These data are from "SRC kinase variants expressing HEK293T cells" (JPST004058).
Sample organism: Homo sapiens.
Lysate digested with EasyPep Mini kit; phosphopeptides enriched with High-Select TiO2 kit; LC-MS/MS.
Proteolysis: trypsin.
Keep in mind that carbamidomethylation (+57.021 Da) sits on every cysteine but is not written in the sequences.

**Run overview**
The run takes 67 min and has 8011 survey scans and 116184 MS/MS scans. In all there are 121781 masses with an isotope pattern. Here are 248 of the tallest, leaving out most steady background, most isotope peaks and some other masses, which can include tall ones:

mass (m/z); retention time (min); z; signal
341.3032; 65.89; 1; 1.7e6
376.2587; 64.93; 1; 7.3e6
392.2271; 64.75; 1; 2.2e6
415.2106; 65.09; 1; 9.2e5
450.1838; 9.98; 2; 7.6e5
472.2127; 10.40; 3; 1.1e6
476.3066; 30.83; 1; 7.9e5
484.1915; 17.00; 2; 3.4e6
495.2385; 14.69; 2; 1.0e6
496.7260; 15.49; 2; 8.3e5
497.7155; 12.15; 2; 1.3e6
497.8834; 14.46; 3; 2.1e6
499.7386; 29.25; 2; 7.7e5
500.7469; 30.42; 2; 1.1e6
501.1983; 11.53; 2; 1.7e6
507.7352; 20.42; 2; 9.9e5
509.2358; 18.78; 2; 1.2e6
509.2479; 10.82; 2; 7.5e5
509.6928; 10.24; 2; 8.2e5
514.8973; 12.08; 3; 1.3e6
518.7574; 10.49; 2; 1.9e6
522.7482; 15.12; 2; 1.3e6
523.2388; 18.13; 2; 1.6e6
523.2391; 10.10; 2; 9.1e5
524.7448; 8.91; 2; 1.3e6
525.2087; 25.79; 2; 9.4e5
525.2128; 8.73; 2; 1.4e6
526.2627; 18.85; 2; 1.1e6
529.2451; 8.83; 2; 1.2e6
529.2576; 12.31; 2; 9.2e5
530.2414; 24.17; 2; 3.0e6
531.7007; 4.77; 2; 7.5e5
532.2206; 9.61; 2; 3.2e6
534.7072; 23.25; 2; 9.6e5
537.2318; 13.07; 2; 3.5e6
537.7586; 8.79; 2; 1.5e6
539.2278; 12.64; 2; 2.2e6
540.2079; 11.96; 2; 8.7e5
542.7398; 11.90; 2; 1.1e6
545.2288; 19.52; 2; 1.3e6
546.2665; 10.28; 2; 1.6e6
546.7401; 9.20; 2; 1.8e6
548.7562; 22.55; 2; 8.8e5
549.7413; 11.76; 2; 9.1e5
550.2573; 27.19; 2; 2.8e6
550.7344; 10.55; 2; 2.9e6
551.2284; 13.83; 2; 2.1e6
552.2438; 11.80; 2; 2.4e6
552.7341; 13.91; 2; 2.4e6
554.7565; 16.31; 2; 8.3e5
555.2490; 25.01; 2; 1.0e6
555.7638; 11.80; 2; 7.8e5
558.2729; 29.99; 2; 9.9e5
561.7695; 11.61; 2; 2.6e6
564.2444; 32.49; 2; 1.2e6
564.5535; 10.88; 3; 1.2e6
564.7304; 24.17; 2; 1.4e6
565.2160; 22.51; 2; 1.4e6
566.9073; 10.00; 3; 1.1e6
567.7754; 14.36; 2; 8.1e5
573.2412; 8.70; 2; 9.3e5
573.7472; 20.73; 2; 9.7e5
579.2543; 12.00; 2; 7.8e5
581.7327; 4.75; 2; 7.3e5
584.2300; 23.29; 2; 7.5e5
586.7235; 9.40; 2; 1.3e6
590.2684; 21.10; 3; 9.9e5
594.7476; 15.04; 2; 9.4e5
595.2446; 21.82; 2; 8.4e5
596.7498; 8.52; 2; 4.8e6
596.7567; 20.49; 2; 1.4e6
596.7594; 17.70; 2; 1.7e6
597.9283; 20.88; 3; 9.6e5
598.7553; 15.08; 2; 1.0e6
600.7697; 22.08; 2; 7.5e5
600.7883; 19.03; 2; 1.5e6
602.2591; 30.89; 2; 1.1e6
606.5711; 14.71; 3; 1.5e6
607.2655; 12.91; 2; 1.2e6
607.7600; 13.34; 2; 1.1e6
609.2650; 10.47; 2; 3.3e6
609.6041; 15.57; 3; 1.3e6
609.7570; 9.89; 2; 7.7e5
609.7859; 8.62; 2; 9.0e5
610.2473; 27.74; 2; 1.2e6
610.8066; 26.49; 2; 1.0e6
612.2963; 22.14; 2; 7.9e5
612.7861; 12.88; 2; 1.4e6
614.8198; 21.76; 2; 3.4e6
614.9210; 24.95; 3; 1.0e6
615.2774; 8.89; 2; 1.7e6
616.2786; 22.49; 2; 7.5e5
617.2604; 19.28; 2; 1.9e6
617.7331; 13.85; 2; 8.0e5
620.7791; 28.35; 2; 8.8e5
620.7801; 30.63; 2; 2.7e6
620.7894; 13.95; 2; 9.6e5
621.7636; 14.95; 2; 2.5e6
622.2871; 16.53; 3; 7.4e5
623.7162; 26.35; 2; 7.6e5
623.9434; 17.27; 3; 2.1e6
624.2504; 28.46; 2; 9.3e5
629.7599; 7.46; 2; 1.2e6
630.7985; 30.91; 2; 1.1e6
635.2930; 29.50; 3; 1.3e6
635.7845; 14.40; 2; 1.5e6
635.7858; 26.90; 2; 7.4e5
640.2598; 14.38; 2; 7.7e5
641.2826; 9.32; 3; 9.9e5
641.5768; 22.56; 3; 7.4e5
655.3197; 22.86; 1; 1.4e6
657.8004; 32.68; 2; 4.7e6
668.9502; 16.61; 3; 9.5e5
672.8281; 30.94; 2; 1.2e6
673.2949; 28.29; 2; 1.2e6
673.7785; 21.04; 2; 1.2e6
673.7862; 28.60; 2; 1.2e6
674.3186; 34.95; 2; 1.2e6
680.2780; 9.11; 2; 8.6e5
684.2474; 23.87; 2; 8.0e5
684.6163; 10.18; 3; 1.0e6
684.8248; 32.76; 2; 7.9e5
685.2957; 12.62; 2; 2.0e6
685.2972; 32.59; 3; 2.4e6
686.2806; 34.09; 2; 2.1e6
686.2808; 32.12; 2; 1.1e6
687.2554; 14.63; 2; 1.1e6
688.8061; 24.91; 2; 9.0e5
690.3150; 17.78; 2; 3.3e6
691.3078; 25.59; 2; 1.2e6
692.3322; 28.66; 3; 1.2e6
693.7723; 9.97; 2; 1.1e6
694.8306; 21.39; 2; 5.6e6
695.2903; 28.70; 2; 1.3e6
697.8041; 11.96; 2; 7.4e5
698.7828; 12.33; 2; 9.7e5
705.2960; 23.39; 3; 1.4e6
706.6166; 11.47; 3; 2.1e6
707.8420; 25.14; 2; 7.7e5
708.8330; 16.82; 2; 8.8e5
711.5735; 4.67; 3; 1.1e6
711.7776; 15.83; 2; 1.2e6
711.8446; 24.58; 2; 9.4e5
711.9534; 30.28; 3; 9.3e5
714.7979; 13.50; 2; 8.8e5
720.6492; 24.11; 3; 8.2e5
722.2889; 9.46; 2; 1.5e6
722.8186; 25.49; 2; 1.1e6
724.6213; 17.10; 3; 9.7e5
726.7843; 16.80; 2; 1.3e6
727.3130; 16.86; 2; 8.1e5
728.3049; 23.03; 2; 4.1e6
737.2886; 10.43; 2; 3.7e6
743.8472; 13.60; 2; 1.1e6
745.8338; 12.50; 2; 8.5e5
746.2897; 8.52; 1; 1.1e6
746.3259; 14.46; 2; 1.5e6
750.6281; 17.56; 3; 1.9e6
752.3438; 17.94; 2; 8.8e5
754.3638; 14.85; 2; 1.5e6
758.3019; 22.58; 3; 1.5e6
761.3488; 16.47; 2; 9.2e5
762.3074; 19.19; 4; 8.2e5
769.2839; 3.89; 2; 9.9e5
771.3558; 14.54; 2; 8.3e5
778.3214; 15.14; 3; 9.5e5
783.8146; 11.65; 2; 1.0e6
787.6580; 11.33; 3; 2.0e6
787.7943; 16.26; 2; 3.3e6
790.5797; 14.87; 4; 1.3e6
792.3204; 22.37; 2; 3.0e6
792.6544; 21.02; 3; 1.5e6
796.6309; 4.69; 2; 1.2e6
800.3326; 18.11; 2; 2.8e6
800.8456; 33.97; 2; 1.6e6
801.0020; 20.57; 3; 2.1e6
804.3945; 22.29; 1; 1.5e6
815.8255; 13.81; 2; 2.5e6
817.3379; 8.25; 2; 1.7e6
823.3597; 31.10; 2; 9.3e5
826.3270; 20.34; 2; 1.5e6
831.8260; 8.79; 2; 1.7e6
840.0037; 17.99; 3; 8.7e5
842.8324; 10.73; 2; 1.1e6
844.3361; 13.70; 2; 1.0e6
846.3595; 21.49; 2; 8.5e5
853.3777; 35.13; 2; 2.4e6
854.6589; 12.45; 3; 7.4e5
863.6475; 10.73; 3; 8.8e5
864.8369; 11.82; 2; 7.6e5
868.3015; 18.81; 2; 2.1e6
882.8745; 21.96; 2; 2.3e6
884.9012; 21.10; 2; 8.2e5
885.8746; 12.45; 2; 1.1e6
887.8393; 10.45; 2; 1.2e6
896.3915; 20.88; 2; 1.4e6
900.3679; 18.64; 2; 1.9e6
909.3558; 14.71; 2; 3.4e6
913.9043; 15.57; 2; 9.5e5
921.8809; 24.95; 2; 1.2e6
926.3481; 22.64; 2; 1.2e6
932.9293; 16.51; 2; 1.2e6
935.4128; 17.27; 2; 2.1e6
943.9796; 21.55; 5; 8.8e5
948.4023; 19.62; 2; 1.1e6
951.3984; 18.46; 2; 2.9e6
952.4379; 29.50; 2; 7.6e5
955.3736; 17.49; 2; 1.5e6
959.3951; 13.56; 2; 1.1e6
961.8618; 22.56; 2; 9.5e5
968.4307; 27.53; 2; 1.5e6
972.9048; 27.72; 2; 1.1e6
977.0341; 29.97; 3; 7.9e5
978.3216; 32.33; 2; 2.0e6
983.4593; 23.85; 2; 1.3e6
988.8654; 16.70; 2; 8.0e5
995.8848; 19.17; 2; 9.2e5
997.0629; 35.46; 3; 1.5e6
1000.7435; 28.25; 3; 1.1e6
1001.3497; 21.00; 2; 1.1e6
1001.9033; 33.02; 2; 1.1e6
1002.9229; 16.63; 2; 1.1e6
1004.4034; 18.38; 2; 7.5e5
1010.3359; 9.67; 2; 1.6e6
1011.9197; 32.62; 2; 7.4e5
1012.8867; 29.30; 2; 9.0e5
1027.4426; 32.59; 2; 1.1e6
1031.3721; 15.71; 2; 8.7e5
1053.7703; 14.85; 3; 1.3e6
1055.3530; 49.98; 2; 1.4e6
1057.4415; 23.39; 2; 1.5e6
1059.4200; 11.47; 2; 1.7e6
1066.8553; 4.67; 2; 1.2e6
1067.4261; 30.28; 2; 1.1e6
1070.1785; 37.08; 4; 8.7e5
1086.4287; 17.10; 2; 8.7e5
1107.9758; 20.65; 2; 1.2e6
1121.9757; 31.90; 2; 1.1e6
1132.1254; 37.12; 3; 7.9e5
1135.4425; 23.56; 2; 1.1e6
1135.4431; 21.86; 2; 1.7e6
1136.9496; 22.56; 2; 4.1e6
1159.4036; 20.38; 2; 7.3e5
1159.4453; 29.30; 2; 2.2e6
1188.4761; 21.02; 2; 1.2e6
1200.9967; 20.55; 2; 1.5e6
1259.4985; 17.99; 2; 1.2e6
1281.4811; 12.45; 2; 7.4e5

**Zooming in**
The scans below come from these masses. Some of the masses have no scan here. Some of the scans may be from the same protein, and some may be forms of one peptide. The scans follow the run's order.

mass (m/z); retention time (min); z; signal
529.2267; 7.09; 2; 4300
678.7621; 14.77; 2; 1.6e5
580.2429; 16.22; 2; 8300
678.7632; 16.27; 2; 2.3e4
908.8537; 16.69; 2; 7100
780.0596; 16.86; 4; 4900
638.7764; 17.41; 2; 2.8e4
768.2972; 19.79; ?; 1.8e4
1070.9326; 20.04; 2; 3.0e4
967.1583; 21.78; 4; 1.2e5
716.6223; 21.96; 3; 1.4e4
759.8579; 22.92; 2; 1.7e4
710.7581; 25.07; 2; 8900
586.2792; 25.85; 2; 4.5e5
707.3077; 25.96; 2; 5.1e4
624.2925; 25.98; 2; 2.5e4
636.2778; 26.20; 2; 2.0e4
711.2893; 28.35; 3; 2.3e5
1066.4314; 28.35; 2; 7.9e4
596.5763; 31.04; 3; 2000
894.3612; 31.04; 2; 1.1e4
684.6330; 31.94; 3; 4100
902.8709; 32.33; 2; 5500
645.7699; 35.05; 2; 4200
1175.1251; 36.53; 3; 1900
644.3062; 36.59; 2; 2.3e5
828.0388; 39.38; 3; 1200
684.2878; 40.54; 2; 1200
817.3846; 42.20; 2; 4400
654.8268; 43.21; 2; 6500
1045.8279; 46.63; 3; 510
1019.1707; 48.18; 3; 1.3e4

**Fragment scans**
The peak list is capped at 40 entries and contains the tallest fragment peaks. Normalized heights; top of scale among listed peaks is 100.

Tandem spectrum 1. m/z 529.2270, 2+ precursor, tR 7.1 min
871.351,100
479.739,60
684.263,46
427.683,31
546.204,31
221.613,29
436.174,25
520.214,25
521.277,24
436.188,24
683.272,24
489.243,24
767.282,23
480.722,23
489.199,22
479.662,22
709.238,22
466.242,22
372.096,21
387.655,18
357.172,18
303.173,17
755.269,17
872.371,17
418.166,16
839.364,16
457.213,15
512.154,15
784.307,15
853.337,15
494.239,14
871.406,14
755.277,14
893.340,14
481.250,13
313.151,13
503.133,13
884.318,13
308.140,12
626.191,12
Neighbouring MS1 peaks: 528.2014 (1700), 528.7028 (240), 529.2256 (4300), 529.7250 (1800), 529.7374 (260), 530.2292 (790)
Top hit: SVSTHY[+79.9663]QR
Estimated confidence: almost certain, 99%
Also possible: none close
Assigned peaks: y2 = 303.173, b4-H2O = 357.172, y6^2 = 436.174, b5-H2O = 494.239, prec-H2O^2 = 520.214, y3 = 546.204, y4 = 683.272, b6 = 755.277, y5-NH3 = 767.282, y5 = 784.307, y6-H2O = 853.337, y6 = 871.351

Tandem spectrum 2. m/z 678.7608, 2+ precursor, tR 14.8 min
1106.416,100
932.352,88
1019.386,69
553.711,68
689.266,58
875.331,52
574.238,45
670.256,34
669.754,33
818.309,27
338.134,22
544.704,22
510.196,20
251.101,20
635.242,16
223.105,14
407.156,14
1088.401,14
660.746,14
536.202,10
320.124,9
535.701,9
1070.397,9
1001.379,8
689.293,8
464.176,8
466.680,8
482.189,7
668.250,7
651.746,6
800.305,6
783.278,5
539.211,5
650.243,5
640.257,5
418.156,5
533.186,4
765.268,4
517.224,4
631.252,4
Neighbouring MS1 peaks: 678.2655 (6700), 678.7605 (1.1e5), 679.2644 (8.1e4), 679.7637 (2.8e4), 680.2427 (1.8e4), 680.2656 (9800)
Top hit: SYSSGGEDGY[+79.9663]VR
Estimated confidence: almost certain, 99%
Also possible: none close
Assigned peaks: a2 = 223.105, b2 = 251.101, b3-H2O = 320.124, b3 = 338.134, b4-H2O = 407.156, b5-H2O = 464.176, y8^2 = 466.680, b5 = 482.189, y9^2 = 510.196, b6 = 539.211, y10-H2O^2 = 544.704, y10^2 = 553.711, y4 = 574.238, y11^2 = 635.242, a7 = 640.257, b7-H2O = 650.243, b7 = 668.250, prec-H2O^2 = 669.754, prec-H2O^2 iso1 = 670.256, y5 = 689.266, b8-H2O = 765.268, b8 = 783.278, y6-H2O = 800.305, y6 = 818.309, y7 = 875.331, y8 = 932.352, y9-H2O = 1001.379, y9 = 1019.386, y10-H2O = 1088.401, y10 = 1106.416

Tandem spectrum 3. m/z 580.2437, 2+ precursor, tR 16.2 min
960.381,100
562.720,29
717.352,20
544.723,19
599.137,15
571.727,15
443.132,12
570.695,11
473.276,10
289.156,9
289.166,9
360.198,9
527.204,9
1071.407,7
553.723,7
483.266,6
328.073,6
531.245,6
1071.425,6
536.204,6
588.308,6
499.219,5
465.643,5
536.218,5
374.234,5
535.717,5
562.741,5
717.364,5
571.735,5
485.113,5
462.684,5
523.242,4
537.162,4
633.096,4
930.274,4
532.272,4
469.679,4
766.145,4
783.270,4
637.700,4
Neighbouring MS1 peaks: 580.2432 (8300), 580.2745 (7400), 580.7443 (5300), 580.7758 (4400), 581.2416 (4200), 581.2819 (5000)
Top hit: AQY[+79.9663]EDIANR
Estimated confidence: almost certain, 99%
Also possible: none close
Assigned peaks: y3 = 360.198, b3 = 443.132, y8-H2O^2 = 535.717, y8-NH3^2 = 536.204, y8-H2O^2 iso1 = 536.218, y8^2 = 544.723, prec-NH3^2 = 571.727, y5 = 588.308, y6 = 717.352, y7 = 960.381, y8-NH3 = 1071.407

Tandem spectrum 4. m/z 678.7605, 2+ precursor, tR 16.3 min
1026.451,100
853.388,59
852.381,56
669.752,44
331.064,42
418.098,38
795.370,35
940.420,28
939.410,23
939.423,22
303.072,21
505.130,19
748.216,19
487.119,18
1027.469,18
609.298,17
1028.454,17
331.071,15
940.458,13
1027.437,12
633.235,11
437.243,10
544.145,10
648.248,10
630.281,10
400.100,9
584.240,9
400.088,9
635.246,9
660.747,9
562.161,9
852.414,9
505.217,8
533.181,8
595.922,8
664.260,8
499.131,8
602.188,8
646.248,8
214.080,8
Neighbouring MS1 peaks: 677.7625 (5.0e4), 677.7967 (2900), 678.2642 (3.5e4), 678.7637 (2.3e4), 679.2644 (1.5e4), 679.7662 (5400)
Top hit: SY[+79.9663]SSGGEDGYVR
Estimated confidence: almost certain, 99%
Also possible: none close
Assigned peaks: a2 = 303.072, b2 = 331.071, b3-H2O = 400.088, b3 = 418.098, y3 = 437.243, b4-H2O = 487.119, b4 = 505.130, y10-NH3^2 = 505.217, b5-H2O = 544.145, b5 = 562.161, y5 = 609.298, y11^2 = 635.246, prec-H2O^2 = 669.752, b7 = 748.216, y7 = 795.370, y8 = 852.381, y8 iso1 = 853.388, y9 = 939.410, y10 = 1026.451

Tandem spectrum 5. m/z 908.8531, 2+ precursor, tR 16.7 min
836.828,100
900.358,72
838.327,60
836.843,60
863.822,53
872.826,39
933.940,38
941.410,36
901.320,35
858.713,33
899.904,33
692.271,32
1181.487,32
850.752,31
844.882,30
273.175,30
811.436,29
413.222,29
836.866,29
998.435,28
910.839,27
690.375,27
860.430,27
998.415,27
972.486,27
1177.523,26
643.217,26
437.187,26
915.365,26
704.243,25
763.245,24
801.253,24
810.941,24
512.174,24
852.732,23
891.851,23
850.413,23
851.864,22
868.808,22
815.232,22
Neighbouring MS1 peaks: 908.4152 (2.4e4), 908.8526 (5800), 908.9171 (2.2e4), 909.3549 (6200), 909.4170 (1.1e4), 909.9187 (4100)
Top hit: no peptide assigned

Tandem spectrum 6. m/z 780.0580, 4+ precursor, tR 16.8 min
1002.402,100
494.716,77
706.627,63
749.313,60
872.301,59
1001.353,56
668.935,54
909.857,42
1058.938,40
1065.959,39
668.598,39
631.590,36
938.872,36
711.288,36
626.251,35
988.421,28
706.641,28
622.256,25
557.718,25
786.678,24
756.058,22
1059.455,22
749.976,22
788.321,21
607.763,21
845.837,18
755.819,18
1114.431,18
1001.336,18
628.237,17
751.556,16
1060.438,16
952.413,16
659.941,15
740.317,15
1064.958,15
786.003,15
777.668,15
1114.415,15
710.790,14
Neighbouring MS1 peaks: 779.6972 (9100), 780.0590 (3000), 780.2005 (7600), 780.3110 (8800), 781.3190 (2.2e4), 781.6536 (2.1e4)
Top hit: TECEGKREDEGEPGDEGQLEDEGS[+79.9663]QEK
Estimated confidence: about even, 60%
Also possible: none close
Assigned peaks: y9^2 = 557.718, y5 = 628.237, b18^3 = 668.598, b18^3 iso1 = 668.935, b12^2 = 710.790, b20^3 = 749.313, y7 = 872.301, b16^2 = 909.857, y8 = 1001.353, b18^2 = 1002.402, b19^2 = 1058.938, y9 = 1114.431

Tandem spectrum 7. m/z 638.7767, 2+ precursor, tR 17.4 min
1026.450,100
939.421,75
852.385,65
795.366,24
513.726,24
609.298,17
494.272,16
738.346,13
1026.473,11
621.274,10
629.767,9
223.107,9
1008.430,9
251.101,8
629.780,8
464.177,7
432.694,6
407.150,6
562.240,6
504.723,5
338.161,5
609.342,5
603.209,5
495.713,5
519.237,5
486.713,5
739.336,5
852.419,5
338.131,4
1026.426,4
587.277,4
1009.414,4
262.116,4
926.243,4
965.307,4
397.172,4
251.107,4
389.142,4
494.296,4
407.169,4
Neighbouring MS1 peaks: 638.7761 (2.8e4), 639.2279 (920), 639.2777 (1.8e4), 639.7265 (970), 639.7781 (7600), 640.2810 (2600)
Compared with scan 4, the neutral mass is about 79.97 Da lighter. The peaks in common include scan 4's y5, y7, y8, y9 and y10. Shifted by that mass: that scan's b2 to 251.101, b3 to 338.131.
Top hit: SYSSGGEDGYVR
Estimated confidence: almost certain, 99%
Also possible: none close
Assigned peaks: a2 = 223.107, b2 = 251.101, b3 = 338.131, b4-H2O = 407.150, b5-H2O = 464.177, y4 = 494.272, y10-H2O^2 = 504.723, y10^2 = 513.726, y5 = 609.298, prec-H2O^2 = 629.767, y6 = 738.346, y7 = 795.366, y8 = 852.385, y9 = 939.421, y10-H2O = 1008.430, y10-NH3 = 1009.414, y10 = 1026.450

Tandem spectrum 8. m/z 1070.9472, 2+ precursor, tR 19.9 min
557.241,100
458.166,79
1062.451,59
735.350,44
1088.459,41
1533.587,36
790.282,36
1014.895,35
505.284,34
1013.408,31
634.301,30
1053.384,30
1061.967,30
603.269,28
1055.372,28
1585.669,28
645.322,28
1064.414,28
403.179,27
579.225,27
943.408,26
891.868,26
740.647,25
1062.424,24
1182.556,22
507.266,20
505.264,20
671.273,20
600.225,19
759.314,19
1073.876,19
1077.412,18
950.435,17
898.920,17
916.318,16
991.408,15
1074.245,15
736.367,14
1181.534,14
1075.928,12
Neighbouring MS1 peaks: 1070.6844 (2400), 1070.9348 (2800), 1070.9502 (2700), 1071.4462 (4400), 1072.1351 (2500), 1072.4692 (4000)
Top hit: TY[+79.9663]LVNSSDSGSSQTESPSSK
Estimated confidence: highly likely, 90%
Also possible: none close
Assigned peaks: b3 = 458.166, y5 = 505.264, b4 = 557.241, y6 = 634.301, b5 = 671.273, y7 = 735.350, y18^2 = 898.920, y9 = 950.435, prec-NH3^2 = 1062.424, y12 = 1181.534

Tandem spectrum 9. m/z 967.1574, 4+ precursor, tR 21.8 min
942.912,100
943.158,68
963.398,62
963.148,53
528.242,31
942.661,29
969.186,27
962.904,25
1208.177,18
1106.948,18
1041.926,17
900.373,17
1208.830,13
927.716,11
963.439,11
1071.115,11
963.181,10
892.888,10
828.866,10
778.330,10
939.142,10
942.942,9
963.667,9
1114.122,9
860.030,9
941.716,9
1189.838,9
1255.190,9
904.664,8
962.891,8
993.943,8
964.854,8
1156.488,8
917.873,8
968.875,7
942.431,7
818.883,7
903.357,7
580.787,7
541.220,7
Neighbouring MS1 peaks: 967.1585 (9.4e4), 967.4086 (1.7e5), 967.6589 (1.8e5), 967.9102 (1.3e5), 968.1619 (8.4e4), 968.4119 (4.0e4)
Top hit: NEGNLENEGKPEDEVEPDDEGKS[+79.9663]DEEEKPDVEGK
Estimated confidence: about even, 60%
Also possible: none close
Assigned peaks: b5 = 528.242, b14^2 = 778.330, b8 = 900.373, y24^3 = 927.716, prec-H3PO4^4 = 942.661, prec-H3PO4^4 iso1 = 942.912, prec-H3PO4^4 iso2 = 943.158, prec-NH3^4 = 962.891, y18^2 = 1041.926, y32^3 = 1208.177

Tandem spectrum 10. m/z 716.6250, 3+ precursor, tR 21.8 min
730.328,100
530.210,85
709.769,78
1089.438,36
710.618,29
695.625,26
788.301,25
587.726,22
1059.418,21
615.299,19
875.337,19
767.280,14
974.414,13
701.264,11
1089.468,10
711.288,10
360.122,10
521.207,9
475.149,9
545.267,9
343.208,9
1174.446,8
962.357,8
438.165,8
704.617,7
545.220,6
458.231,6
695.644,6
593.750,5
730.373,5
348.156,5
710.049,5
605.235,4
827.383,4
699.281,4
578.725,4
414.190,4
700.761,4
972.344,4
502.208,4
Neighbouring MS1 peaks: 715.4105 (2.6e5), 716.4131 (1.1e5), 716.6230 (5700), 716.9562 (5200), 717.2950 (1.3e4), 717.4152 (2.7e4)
Top hit: KDEELDPM[+15.9949]DPSSY[+79.9663]SDAPR
Estimated confidence: almost certain, 99%
Also possible: none close
Assigned peaks: y3 = 343.208, internal DPM[+15.9949] = 360.122, b7^2 = 414.190, y7^2 = 438.165, y4 = 458.231, internal DPM[+15.9949]D = 475.149, b4 = 502.208, y9-H2O^2 = 521.207, y9^2 = 530.210, b9^2 = 545.220, y5 = 545.267, y10-H2O^2 = 578.725, y10^2 = 587.726, b10^2 = 593.750, b5 = 615.299, y12-H2O^2 = 700.761, y12-NH3^2 = 701.264, y12^2 = 709.769, prec-H2O^3 = 710.618, b6 = 730.328, y13^2 = 767.280, y6 = 788.301, b7 = 827.383, y7 = 875.337, y8 = 962.357, b8 = 974.414, y9 = 1059.418, b9 = 1089.438, y10 = 1174.446

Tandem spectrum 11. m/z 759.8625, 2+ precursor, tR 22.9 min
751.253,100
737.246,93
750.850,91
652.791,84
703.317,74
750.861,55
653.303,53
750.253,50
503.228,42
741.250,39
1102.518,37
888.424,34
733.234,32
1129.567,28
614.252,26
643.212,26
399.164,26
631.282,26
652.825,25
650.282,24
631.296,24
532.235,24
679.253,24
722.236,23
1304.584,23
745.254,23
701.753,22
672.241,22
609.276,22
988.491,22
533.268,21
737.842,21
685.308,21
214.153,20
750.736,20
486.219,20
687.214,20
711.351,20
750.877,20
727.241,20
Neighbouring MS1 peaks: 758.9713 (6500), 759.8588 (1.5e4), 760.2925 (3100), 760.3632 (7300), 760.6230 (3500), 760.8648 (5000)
Top hit: LTSDDVKEQIY[+79.9663]K
Estimated confidence: almost certain, 99%
Also possible: none close
Assigned peaks: y3 = 503.228, b5 = 532.235, y9^2 = 609.276, y4-NH3 = 614.252, y4 = 631.282, b6 = 631.296, y10^2 = 652.791, y11^2 = 703.317, prec-H2O^2 = 750.850, b8 = 888.424, y8 = 1102.518, b10 = 1129.567, y10 = 1304.584

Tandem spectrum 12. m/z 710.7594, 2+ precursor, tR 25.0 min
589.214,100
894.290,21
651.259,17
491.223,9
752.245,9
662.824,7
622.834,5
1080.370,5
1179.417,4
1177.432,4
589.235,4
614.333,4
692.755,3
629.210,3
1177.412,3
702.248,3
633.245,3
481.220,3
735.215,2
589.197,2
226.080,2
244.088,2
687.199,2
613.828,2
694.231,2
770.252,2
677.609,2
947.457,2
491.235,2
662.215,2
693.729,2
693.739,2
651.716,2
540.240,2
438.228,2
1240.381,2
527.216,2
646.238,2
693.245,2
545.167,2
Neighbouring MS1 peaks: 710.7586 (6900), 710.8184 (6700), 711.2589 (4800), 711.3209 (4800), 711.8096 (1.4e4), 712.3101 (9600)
Top hit: ENPWY[+79.9663]CPSCK
Estimated confidence: almost certain, 99%
Also possible: none close
Assigned peaks: b2-H2O = 226.080, b2 = 244.088, y4 = 491.223, b4 = 527.216, y8^2 = 589.214, y5-H2O = 633.245, y9^2 = 646.238, y5 = 651.259, internal PWY[+79.9663]C = 687.199, prec-NH3^2 = 702.248, b5-H2O = 752.245, b5 = 770.252, y6 = 894.290, y7 = 1080.370, y8 = 1177.412

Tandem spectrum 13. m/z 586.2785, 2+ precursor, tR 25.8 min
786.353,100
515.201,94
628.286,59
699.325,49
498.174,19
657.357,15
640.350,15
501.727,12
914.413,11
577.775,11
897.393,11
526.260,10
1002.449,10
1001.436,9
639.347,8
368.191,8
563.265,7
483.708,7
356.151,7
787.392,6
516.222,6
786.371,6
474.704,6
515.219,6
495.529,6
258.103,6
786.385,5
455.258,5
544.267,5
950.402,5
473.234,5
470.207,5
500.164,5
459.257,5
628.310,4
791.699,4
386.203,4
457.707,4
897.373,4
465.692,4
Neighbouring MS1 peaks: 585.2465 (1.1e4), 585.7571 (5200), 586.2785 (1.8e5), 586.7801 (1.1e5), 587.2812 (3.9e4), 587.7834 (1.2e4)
Top hit: GLSQSALPY[+79.9663]R
Estimated confidence: almost certain, 99%
Also possible: none close
Assigned peaks: b4-H2O = 368.191, b4 = 386.203, y7^2 = 457.707, b5 = 473.234, y3-NH3 = 498.174, y3 = 515.201, b6-H2O = 526.260, b6 = 544.267, y4 = 628.286, b7-H2O = 639.347, b7 = 657.357, y5 = 699.325, y6 = 786.353, y7-NH3 = 897.393, y7 = 914.413, y8 = 1001.436

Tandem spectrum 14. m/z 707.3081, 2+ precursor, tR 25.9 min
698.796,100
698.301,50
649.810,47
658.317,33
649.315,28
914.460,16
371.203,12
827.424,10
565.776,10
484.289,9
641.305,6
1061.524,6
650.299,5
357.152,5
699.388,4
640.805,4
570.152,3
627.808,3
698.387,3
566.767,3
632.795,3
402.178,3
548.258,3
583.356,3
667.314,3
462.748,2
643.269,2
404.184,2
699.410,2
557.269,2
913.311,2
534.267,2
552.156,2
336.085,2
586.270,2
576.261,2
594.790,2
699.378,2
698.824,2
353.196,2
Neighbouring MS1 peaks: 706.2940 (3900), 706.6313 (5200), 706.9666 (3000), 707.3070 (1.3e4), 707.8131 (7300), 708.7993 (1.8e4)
Top hit: QGS[+79.9663]FSEDVISHK
Estimated confidence: almost certain, 99%
Also possible: none close
Assigned peaks: y3-H2O = 353.196, y3 = 371.203, b4-H3PO4 = 402.178, y4 = 484.289, y10-H3PO4^2 = 565.776, b5-NH3 = 570.152, y5 = 583.356, y11^2 = 643.269, prec-H3PO4^2 = 658.317, prec-H2O^2 = 698.301, y6 = 698.387, prec-NH3^2 = 698.796, y7 = 827.424, b8-NH3 = 913.311, y8 = 914.460, y9 = 1061.524

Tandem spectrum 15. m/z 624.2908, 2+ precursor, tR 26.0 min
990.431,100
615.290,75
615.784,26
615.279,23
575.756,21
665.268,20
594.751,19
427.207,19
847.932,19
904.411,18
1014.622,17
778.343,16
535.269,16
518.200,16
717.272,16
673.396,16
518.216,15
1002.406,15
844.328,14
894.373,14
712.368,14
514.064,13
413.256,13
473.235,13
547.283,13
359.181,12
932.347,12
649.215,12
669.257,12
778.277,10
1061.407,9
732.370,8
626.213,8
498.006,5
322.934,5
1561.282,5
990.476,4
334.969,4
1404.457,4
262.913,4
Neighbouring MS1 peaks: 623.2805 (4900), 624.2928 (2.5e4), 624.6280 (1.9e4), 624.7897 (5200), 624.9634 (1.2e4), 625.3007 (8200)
Top hit: EKPDIFY[+79.9663]QK
Estimated confidence: almost certain, 99%
Also possible: none close
Assigned peaks: y3 = 518.200, prec-H2O^2 = 615.279, prec-NH3^2 = 615.784, y4 = 665.268, b6-H2O = 712.368, y5 = 778.343, internal PDIFY[+79.9663]Q = 844.328, y7 = 990.431

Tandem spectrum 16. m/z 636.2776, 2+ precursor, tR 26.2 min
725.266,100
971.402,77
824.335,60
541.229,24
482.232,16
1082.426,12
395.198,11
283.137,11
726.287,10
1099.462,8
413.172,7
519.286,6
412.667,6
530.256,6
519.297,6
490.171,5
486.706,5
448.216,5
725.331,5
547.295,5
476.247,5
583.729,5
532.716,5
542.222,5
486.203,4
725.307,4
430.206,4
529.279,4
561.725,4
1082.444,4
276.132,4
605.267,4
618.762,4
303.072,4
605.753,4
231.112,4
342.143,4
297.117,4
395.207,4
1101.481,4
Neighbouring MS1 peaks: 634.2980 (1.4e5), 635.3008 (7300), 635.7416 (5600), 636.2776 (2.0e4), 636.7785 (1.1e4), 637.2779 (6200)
Top hit: ATQFVY[+79.9663]SYGR
Estimated confidence: almost certain, 99%
Also possible: none close
Assigned peaks: internal QF = 276.132, b3-H2O = 283.137, y3 = 395.207, y6^2 = 412.667, b4-H2O = 430.206, b4 = 448.216, internal TQFV = 476.247, y4 = 482.232, y7^2 = 486.203, y7^2 iso1 = 486.706, internal FVY[+79.9663] = 490.171, b5-H2O = 529.279, b5-NH3 = 530.256, y8-H2O^2 = 541.229, b5 = 547.295, y5 = 725.266, y6 = 824.335, y7 = 971.402, y8-NH3 = 1082.426, y8 = 1099.462

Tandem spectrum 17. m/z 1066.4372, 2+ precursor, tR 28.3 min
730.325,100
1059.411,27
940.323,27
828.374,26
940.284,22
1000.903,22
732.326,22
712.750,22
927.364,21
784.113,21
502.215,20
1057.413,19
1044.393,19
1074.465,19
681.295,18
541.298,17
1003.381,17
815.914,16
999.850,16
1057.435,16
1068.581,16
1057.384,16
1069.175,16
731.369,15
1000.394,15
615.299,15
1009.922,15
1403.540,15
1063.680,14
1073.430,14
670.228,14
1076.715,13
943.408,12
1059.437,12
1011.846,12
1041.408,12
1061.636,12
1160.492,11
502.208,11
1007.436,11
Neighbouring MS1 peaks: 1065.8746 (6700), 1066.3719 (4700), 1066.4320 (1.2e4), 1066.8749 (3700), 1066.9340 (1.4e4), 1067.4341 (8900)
Top hit: KDEELDPMDPSSYS[+79.9663]DAPR
Estimated confidence: less likely, 20%
Also possible: KDEELDPMDPSSY[+79.9663]SDAPR (less likely, 20%); KDEELDPMDPSS[+79.9663]YSDAPR (less likely, 10%); KDEELDPMDPS[+79.9663]SYSDAPR (less likely, 10%)
The site of the modification is ambiguous.
Assigned peaks, assuming the first: b4 = 502.215, b5 = 615.299, b6 = 730.325, y9-H2O = 1041.408, y9 = 1059.411

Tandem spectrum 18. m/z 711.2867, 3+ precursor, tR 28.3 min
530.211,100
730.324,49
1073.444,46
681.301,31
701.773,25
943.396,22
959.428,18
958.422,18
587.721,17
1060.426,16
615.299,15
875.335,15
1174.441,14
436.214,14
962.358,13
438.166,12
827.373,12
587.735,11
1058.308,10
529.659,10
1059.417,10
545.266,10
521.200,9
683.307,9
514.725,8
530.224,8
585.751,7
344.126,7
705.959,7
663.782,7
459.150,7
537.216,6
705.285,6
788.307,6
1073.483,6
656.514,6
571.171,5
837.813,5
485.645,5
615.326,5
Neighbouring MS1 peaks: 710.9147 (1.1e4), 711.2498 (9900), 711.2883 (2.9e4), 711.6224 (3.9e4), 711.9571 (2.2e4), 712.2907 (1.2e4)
Against scan 10, the neutral mass is about 16.01 Da lighter. Recurring here: scan 10's y6, y7, y7^2, y8, y9, y9^2, y10 and y10^2. Moved by the same mass, divided by the ion's charge: scan 10's b9 to 1073.444, b9^2 to 537.216, b10^2 to 585.751, y12^2 to 701.773.
Top hit: KDEELDPMDPSSY[+79.9663]SDAPR
Estimated confidence: almost certain, 99%
Also possible: none close
Assigned peaks: internal DPM = 344.126, y7^2 = 438.166, internal DPMD = 459.150, y9-H2O^2 = 521.200, y9^2 = 530.211, b9^2 = 537.216, y5 = 545.266, b10^2 = 585.751, y10^2 = 587.721, b5 = 615.299, b12-H2O^2 = 663.782, y12^2 = 701.773, prec-H2O^3 = 705.285, b6 = 730.324, y6 = 788.307, b7 = 827.373, b14^2 = 837.813, y7 = 875.335, b8 = 958.422, b8 iso1 = 959.428, y8 = 962.358, y9 = 1059.417, b9 = 1073.444, y10 = 1174.441

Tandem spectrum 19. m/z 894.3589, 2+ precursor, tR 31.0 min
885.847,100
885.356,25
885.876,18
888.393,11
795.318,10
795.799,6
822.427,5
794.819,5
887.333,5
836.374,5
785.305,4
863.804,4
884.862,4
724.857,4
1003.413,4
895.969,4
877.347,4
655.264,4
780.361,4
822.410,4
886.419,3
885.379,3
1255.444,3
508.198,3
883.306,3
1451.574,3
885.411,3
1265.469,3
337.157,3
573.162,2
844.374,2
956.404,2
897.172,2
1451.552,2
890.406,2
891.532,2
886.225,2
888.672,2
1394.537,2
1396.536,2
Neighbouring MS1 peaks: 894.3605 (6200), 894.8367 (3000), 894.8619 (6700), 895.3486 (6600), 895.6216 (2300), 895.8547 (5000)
Top hit: QAHGMEMDY[+79.9663]EEVIR
Estimated confidence: highly likely, 90%
Also possible: none close
Assigned peaks: b3 = 337.157, b5-NH3 = 508.198, b7 = 785.305, y12^2 = 794.819, b8-NH3 = 883.306, prec-H2O^2 = 885.356, prec-NH3^2 = 885.847, y6 = 888.393, y7 = 1003.413, y10 = 1394.537, y11 = 1451.552

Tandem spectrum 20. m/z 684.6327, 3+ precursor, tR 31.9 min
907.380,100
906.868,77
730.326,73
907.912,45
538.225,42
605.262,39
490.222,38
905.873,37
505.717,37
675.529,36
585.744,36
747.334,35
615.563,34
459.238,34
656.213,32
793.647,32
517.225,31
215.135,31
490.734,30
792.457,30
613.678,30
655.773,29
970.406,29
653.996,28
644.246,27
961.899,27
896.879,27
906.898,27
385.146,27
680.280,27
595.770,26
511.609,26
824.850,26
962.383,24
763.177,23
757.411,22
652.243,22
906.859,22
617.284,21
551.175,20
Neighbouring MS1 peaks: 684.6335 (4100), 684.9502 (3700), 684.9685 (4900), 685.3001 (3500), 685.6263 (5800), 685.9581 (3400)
Relative to scan 18, the neutral mass is about 79.96 Da lighter. Shared peaks include scan 18's b6 and b10^2. Shifted by that mass, divided by the ion's charge: that scan's y9^2 to 490.222.
Top hit: KDEELDPMDPSSYSDAPR
Estimated confidence: about even, 60%
Also possible: none close
Assigned peaks: y9^2 = 490.222, b10^2 = 585.744, b6 = 730.326, y17^2 = 962.383

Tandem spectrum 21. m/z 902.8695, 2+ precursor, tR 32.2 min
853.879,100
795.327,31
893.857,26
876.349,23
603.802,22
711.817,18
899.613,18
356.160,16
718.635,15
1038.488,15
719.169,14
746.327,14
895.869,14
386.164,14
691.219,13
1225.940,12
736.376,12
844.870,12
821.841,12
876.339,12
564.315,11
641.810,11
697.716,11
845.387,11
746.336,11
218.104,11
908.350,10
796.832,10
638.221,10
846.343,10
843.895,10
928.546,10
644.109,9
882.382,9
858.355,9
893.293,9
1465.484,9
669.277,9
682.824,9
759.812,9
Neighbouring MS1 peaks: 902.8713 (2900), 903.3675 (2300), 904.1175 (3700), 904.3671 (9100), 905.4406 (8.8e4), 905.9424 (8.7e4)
Top hit: SQAS[+79.9663]PSEDEETFELR
Estimated confidence: highly likely, 85%
Also possible: none close
Assigned peaks: b4-H3PO4 = 356.160, y4 = 564.315, b6 = 638.221, b7-H3PO4 = 669.277, y13-H3PO4^2 = 746.336, y12^2 = 759.812, y13^2 = 795.327, prec-H3PO4^2 = 853.879, prec-H2O^2 = 893.857, y8 = 1038.488

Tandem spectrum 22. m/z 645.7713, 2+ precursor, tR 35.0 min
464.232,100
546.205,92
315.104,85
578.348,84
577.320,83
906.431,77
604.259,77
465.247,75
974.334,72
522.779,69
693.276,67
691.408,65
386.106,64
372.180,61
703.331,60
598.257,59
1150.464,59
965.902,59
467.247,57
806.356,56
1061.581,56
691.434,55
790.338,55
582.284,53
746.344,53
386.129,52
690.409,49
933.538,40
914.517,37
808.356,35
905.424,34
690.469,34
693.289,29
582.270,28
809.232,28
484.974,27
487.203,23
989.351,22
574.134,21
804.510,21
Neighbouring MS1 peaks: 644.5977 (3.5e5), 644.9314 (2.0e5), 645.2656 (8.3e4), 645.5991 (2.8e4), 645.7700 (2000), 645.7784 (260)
Top hit: AAY[+79.9663]VLFY[+79.9663]QR
Estimated confidence: almost certain, 99%
Also possible: none close
Assigned peaks: b3 = 386.106, y3 = 546.205, b5 = 598.257, y4 = 693.276, y5 = 806.356, y6 = 905.424

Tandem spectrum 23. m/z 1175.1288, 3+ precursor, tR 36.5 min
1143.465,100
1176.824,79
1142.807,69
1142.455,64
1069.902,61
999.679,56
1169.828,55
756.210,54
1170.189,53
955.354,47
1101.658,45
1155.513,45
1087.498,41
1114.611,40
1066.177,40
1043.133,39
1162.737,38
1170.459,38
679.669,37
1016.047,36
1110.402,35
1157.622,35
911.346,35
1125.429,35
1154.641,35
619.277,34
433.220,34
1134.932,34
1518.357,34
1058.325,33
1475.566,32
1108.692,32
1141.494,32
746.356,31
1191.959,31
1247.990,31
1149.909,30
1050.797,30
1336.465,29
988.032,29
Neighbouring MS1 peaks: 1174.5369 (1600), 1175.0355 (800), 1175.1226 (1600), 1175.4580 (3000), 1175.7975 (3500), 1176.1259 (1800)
Top hit: no confident match

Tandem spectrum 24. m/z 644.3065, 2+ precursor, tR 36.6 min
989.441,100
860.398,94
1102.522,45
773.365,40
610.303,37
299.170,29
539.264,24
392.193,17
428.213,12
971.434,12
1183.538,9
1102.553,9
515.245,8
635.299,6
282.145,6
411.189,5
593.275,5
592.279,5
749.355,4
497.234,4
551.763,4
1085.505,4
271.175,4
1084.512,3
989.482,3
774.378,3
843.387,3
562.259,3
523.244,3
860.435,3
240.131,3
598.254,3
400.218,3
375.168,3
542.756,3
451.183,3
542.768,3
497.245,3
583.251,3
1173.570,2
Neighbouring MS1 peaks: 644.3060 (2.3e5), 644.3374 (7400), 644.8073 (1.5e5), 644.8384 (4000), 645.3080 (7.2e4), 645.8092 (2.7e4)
Top hit: NALESYAFNMK
Estimated confidence: almost certain, 99%
Also possible: none close
Assigned peaks: a3 = 271.175, b3-NH3 = 282.145, b3 = 299.170, y3-NH3 = 375.168, y3 = 392.193, a4 = 400.218, b4-NH3 = 411.189, b4 = 428.213, internal ESYA = 451.183, b5-H2O = 497.234, b5 = 515.245, y4 = 539.264, y9-H2O^2 = 542.756, y9^2 = 551.763, y5-NH3 = 593.275, y5 = 610.303, prec-H2O^2 = 635.299, b7 = 749.355, y6 = 773.365, y7 = 860.398, y8-H2O = 971.434, y8 = 989.441, y9-H2O = 1084.512, y9-NH3 = 1085.505, y9 = 1102.522, y10 = 1173.570

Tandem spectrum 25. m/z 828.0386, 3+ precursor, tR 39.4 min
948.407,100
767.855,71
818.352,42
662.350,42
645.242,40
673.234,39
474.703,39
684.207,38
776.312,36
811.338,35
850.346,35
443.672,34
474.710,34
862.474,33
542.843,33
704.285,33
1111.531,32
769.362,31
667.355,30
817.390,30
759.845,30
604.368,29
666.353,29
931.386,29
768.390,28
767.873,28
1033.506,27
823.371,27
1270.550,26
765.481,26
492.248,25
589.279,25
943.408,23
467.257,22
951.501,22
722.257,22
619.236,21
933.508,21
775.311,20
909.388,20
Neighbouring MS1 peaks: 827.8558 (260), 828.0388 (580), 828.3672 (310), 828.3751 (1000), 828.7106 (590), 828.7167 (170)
Top hit: CTTDENKVPY[+79.9663]FNAPVYLENK
Estimated confidence: highly likely, 90%
Also possible: none close
Assigned peaks: y8^2 = 467.257, b8^2 = 474.710, y5 = 666.353, y12^2 = 767.855, b12^2 = 775.311, y13^2 = 817.390, b14-H2O^2 = 850.346, y7 = 862.474, b8-NH3 = 931.386, y8 = 933.508, b8 = 948.407

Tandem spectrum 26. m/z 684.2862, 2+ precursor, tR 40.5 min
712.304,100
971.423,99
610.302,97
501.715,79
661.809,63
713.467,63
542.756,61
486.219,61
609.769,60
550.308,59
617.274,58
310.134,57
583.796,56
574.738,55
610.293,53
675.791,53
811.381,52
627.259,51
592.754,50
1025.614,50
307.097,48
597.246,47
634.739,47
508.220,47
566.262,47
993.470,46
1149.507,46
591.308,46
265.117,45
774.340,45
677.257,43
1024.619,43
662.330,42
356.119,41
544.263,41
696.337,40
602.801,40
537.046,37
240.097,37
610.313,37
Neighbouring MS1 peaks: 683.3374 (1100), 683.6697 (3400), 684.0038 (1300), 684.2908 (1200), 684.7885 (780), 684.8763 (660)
Top hit: NALES[+79.9663]YAFNMK
Estimated confidence: highly likely, 90%
Also possible: none close
Assigned peaks: y8-H3PO4^2 = 486.219, y9-H3PO4^2 = 542.756, y5 = 610.302, y10^2 = 627.259, y8-H3PO4 = 971.423

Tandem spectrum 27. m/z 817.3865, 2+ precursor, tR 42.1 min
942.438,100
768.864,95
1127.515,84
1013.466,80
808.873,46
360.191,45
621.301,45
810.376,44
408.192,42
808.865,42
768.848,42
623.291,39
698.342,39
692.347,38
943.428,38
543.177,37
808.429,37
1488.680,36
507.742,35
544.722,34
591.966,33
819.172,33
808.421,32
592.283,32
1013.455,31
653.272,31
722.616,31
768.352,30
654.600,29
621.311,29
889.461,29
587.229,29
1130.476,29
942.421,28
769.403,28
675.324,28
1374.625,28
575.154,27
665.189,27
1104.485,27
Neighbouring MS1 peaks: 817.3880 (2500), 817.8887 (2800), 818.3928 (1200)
Top hit: VPYFNAPVY[+79.9663]LENK
Estimated confidence: highly likely, 90%
Also possible: none close
Assigned peaks: b3 = 360.191, internal PYF = 408.192, b5 = 621.301, b6-NH3 = 675.324, b6 = 692.347, prec-NH3^2 = 808.873, y7 = 942.438, y8 = 1013.466, y9 = 1127.515

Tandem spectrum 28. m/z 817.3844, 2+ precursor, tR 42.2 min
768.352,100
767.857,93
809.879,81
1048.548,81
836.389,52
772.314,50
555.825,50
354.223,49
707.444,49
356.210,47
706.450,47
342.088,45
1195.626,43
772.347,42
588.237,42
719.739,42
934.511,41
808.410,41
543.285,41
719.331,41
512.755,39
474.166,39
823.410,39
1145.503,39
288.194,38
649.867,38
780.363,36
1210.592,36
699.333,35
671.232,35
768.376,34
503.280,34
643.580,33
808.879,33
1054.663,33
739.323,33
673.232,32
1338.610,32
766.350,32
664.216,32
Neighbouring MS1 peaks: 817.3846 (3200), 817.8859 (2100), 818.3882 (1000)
Top hit: VPY[+79.9663]FNAPVYLENK
Estimated confidence: more likely than not, 75%
Also possible: VPYFNAPVY[+79.9663]LENK (less likely, 15%)
The site of the modification is ambiguous.
Assigned peaks, assuming the first: y4 = 503.280, y11^2 = 719.331, y12^2 = 767.857, y12^2 iso1 = 768.352, b6 = 772.314, prec-NH3^2 = 808.879

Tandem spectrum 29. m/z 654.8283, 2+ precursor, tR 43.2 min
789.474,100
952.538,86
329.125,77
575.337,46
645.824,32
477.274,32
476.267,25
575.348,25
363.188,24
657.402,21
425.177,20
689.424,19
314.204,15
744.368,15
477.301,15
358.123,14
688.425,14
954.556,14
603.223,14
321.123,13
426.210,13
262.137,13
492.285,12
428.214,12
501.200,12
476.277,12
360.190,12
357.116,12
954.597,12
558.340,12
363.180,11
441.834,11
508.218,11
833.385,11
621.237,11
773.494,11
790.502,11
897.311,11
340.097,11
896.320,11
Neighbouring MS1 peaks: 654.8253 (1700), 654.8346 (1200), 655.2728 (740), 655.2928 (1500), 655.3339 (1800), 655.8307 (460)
Top hit: Y[+79.9663]LYTLVITDK
Estimated confidence: almost certain, 99%
Also possible: none close
Assigned peaks: y2 = 262.137, a2 = 329.125, b2 = 357.116, y3 = 363.188, y4 = 476.267, internal YTLV = 477.274, y5 = 575.337, b4-H2O = 603.223, b4 = 621.237, prec-H2O^2 = 645.824, y6 = 688.425, y7 = 789.474, b6 = 833.385, y8 = 952.538

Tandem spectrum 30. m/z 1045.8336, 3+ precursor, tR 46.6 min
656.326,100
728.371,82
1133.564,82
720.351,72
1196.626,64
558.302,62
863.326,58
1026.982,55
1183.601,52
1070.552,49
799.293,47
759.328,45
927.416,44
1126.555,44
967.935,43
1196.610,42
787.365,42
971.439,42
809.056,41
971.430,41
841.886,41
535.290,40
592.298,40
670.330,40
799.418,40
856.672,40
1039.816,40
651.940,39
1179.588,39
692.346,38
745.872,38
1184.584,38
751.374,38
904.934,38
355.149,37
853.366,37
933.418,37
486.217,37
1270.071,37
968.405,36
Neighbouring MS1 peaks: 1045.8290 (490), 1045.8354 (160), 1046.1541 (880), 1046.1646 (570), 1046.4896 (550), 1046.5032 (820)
Top hit: ELEQVCNPIISGLY[+79.9663]QGAGGPGPGGFGAQGPK
Estimated confidence: highly likely, 90%
Also possible: none close
Assigned peaks: y14^2 = 592.298, y16^2 = 656.326, y17^2 = 720.351, b6 = 759.328, y18^2 = 841.886, y22^2 = 1026.982, prec-H2O^3 = 1039.816, y13 = 1126.555, b10-NH3 = 1179.588, y14 = 1183.601, b10 = 1196.610

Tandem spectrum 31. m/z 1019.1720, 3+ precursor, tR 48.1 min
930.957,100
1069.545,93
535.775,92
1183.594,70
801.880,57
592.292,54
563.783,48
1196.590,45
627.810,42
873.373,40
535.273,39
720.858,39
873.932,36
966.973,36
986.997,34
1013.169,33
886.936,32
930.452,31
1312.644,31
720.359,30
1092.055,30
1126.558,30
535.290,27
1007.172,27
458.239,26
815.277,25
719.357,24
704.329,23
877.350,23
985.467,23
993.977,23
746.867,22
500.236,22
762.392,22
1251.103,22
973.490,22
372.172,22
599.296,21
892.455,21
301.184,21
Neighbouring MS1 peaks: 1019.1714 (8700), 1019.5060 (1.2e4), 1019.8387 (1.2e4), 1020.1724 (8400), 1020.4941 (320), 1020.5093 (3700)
Against scan 30, the neutral mass is about 79.98 Da lighter. The peaks in common include scan 30's b10, y13, y14, y14^2 and y17^2. Shifted by that mass, divided by the ion's charge: that scan's y18^2 to 801.880, y22^2 to 986.997.
Top hit: ELEQVCNPIISGLYQGAGGPGPGGFGAQGPK
Estimated confidence: almost certain, 99%
Also possible: none close
Assigned peaks: y3 = 301.184, b3 = 372.172, y10^2 = 458.239, b4 = 500.236, y12^2 = 535.273, y13^2 = 563.783, y14^2 = 592.292, b5 = 599.296, y15^2 = 627.810, y17^2 = 720.359, y17^2 iso1 = 720.858, y18^2 = 801.880, b7 = 873.373, y20^2 = 886.936, y21^2 = 930.452, y22^2 = 986.997, prec-H2O^3 = 1013.169, y12 = 1069.545, y24^2 = 1092.055, y13 = 1126.558, y14 = 1183.594, b10 = 1196.590

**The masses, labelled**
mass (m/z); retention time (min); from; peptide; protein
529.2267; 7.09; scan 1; SVSTHY[+79.9663]QR; ZNF462
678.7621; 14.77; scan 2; SYSSGGEDGY[+79.9663]VR; EIF3I
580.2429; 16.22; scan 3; AQY[+79.9663]EDIANR; KRT8 (or a close relative)
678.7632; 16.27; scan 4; SY[+79.9663]SSGGEDGYVR; EIF3I
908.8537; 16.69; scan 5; no label; -
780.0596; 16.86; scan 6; TECEGKREDEGEPGDEGQLEDEGS[+79.9663]QEK (uncertain); TCEAL3, if the peptide is right
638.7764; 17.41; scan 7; SYSSGGEDGYVR; EIF3I
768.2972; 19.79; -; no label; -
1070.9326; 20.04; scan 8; TY[+79.9663]LVNSSDSGSSQTESPSSK; KATNBL1
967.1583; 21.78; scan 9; NEGNLENEGKPEDEVEPDDEGKS[+79.9663]DEEEKPDVEGK (uncertain); TCEAL3, if the peptide is right
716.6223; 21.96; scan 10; KDEELDPM[+15.9949]DPSSY[+79.9663]SDAPR; PQBP1
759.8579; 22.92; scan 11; LTSDDVKEQIY[+79.9663]K; RPS13
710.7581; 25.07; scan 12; ENPWY[+79.9663]CPSCK; USP11
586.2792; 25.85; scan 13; GLSQSALPY[+79.9663]R; RPS13
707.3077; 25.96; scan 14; QGS[+79.9663]FSEDVISHK; MACF1
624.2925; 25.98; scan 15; EKPDIFY[+79.9663]QK; ALMS1
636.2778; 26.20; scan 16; ATQFVY[+79.9663]SYGR; NFX1
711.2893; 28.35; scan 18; KDEELDPMDPSSY[+79.9663]SDAPR; PQBP1
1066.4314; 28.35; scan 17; KDEELDPMDPSSYS[+79.9663]DAPR (only a guess); PQBP1, if the peptide is right
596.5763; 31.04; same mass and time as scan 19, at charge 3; QAHGMEMDY[+79.9663]EEVIR; STXBP4
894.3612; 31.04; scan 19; QAHGMEMDY[+79.9663]EEVIR; STXBP4
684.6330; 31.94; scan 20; KDEELDPMDPSSYSDAPR (uncertain); PQBP1, if the peptide is right
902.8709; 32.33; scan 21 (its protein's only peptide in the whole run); SQAS[+79.9663]PSEDEETFELR; TNFAIP1 (rests on one peptide)
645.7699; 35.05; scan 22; AAY[+79.9663]VLFY[+79.9663]QR; USP11 (or a close relative)
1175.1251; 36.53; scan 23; no label; -
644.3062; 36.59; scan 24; NALESYAFNMK; HSPA1A (or a close relative)
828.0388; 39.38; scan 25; CTTDENKVPY[+79.9663]FNAPVYLENK; GAR1
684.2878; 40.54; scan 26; NALES[+79.9663]YAFNMK; HSPA1A (or a close relative)
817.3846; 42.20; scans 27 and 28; VPYFNAPVY[+79.9663]LENK; GAR1
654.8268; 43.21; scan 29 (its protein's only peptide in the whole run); Y[+79.9663]LYTLVITDK; RPL38 (rests on one peptide)
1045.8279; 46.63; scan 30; ELEQVCNPIISGLY[+79.9663]QGAGGPGPGGFGAQGPK; HSPA1A
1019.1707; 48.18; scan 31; ELEQVCNPIISGLYQGAGGPGPGGFGAQGPK; HSPA1A

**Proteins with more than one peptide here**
- Scans 11 and 13: 2 peptides of Small ribosomal subunit protein uS15 (RPS13, P62277). These scans cover residues 10-19 and 28-39 of its 151 residues.
- Scans 12 and 22: 2 peptides of Ubiquitin carboxyl-terminal hydrolase 11 (USP11, P51784). These scans cover residues 797-806 and 921-929 of its 963 residues. 1 of the peptides could also come from a close relative.
- Scans 24, 26, 30 and 31: 2 peptides of Heat shock 70 kDa protein 1A (HSPA1A, P0DMV8). These scans cover residues 540-550 and 598-628 of its 641 residues. 1 of the peptides could also come from a close relative.
- Scans 25, 27 and 28: 2 peptides of H/ACA ribonucleoprotein complex subunit 1 (GAR1, Q9NY12). These scans cover residues 88-107 of its 217 residues.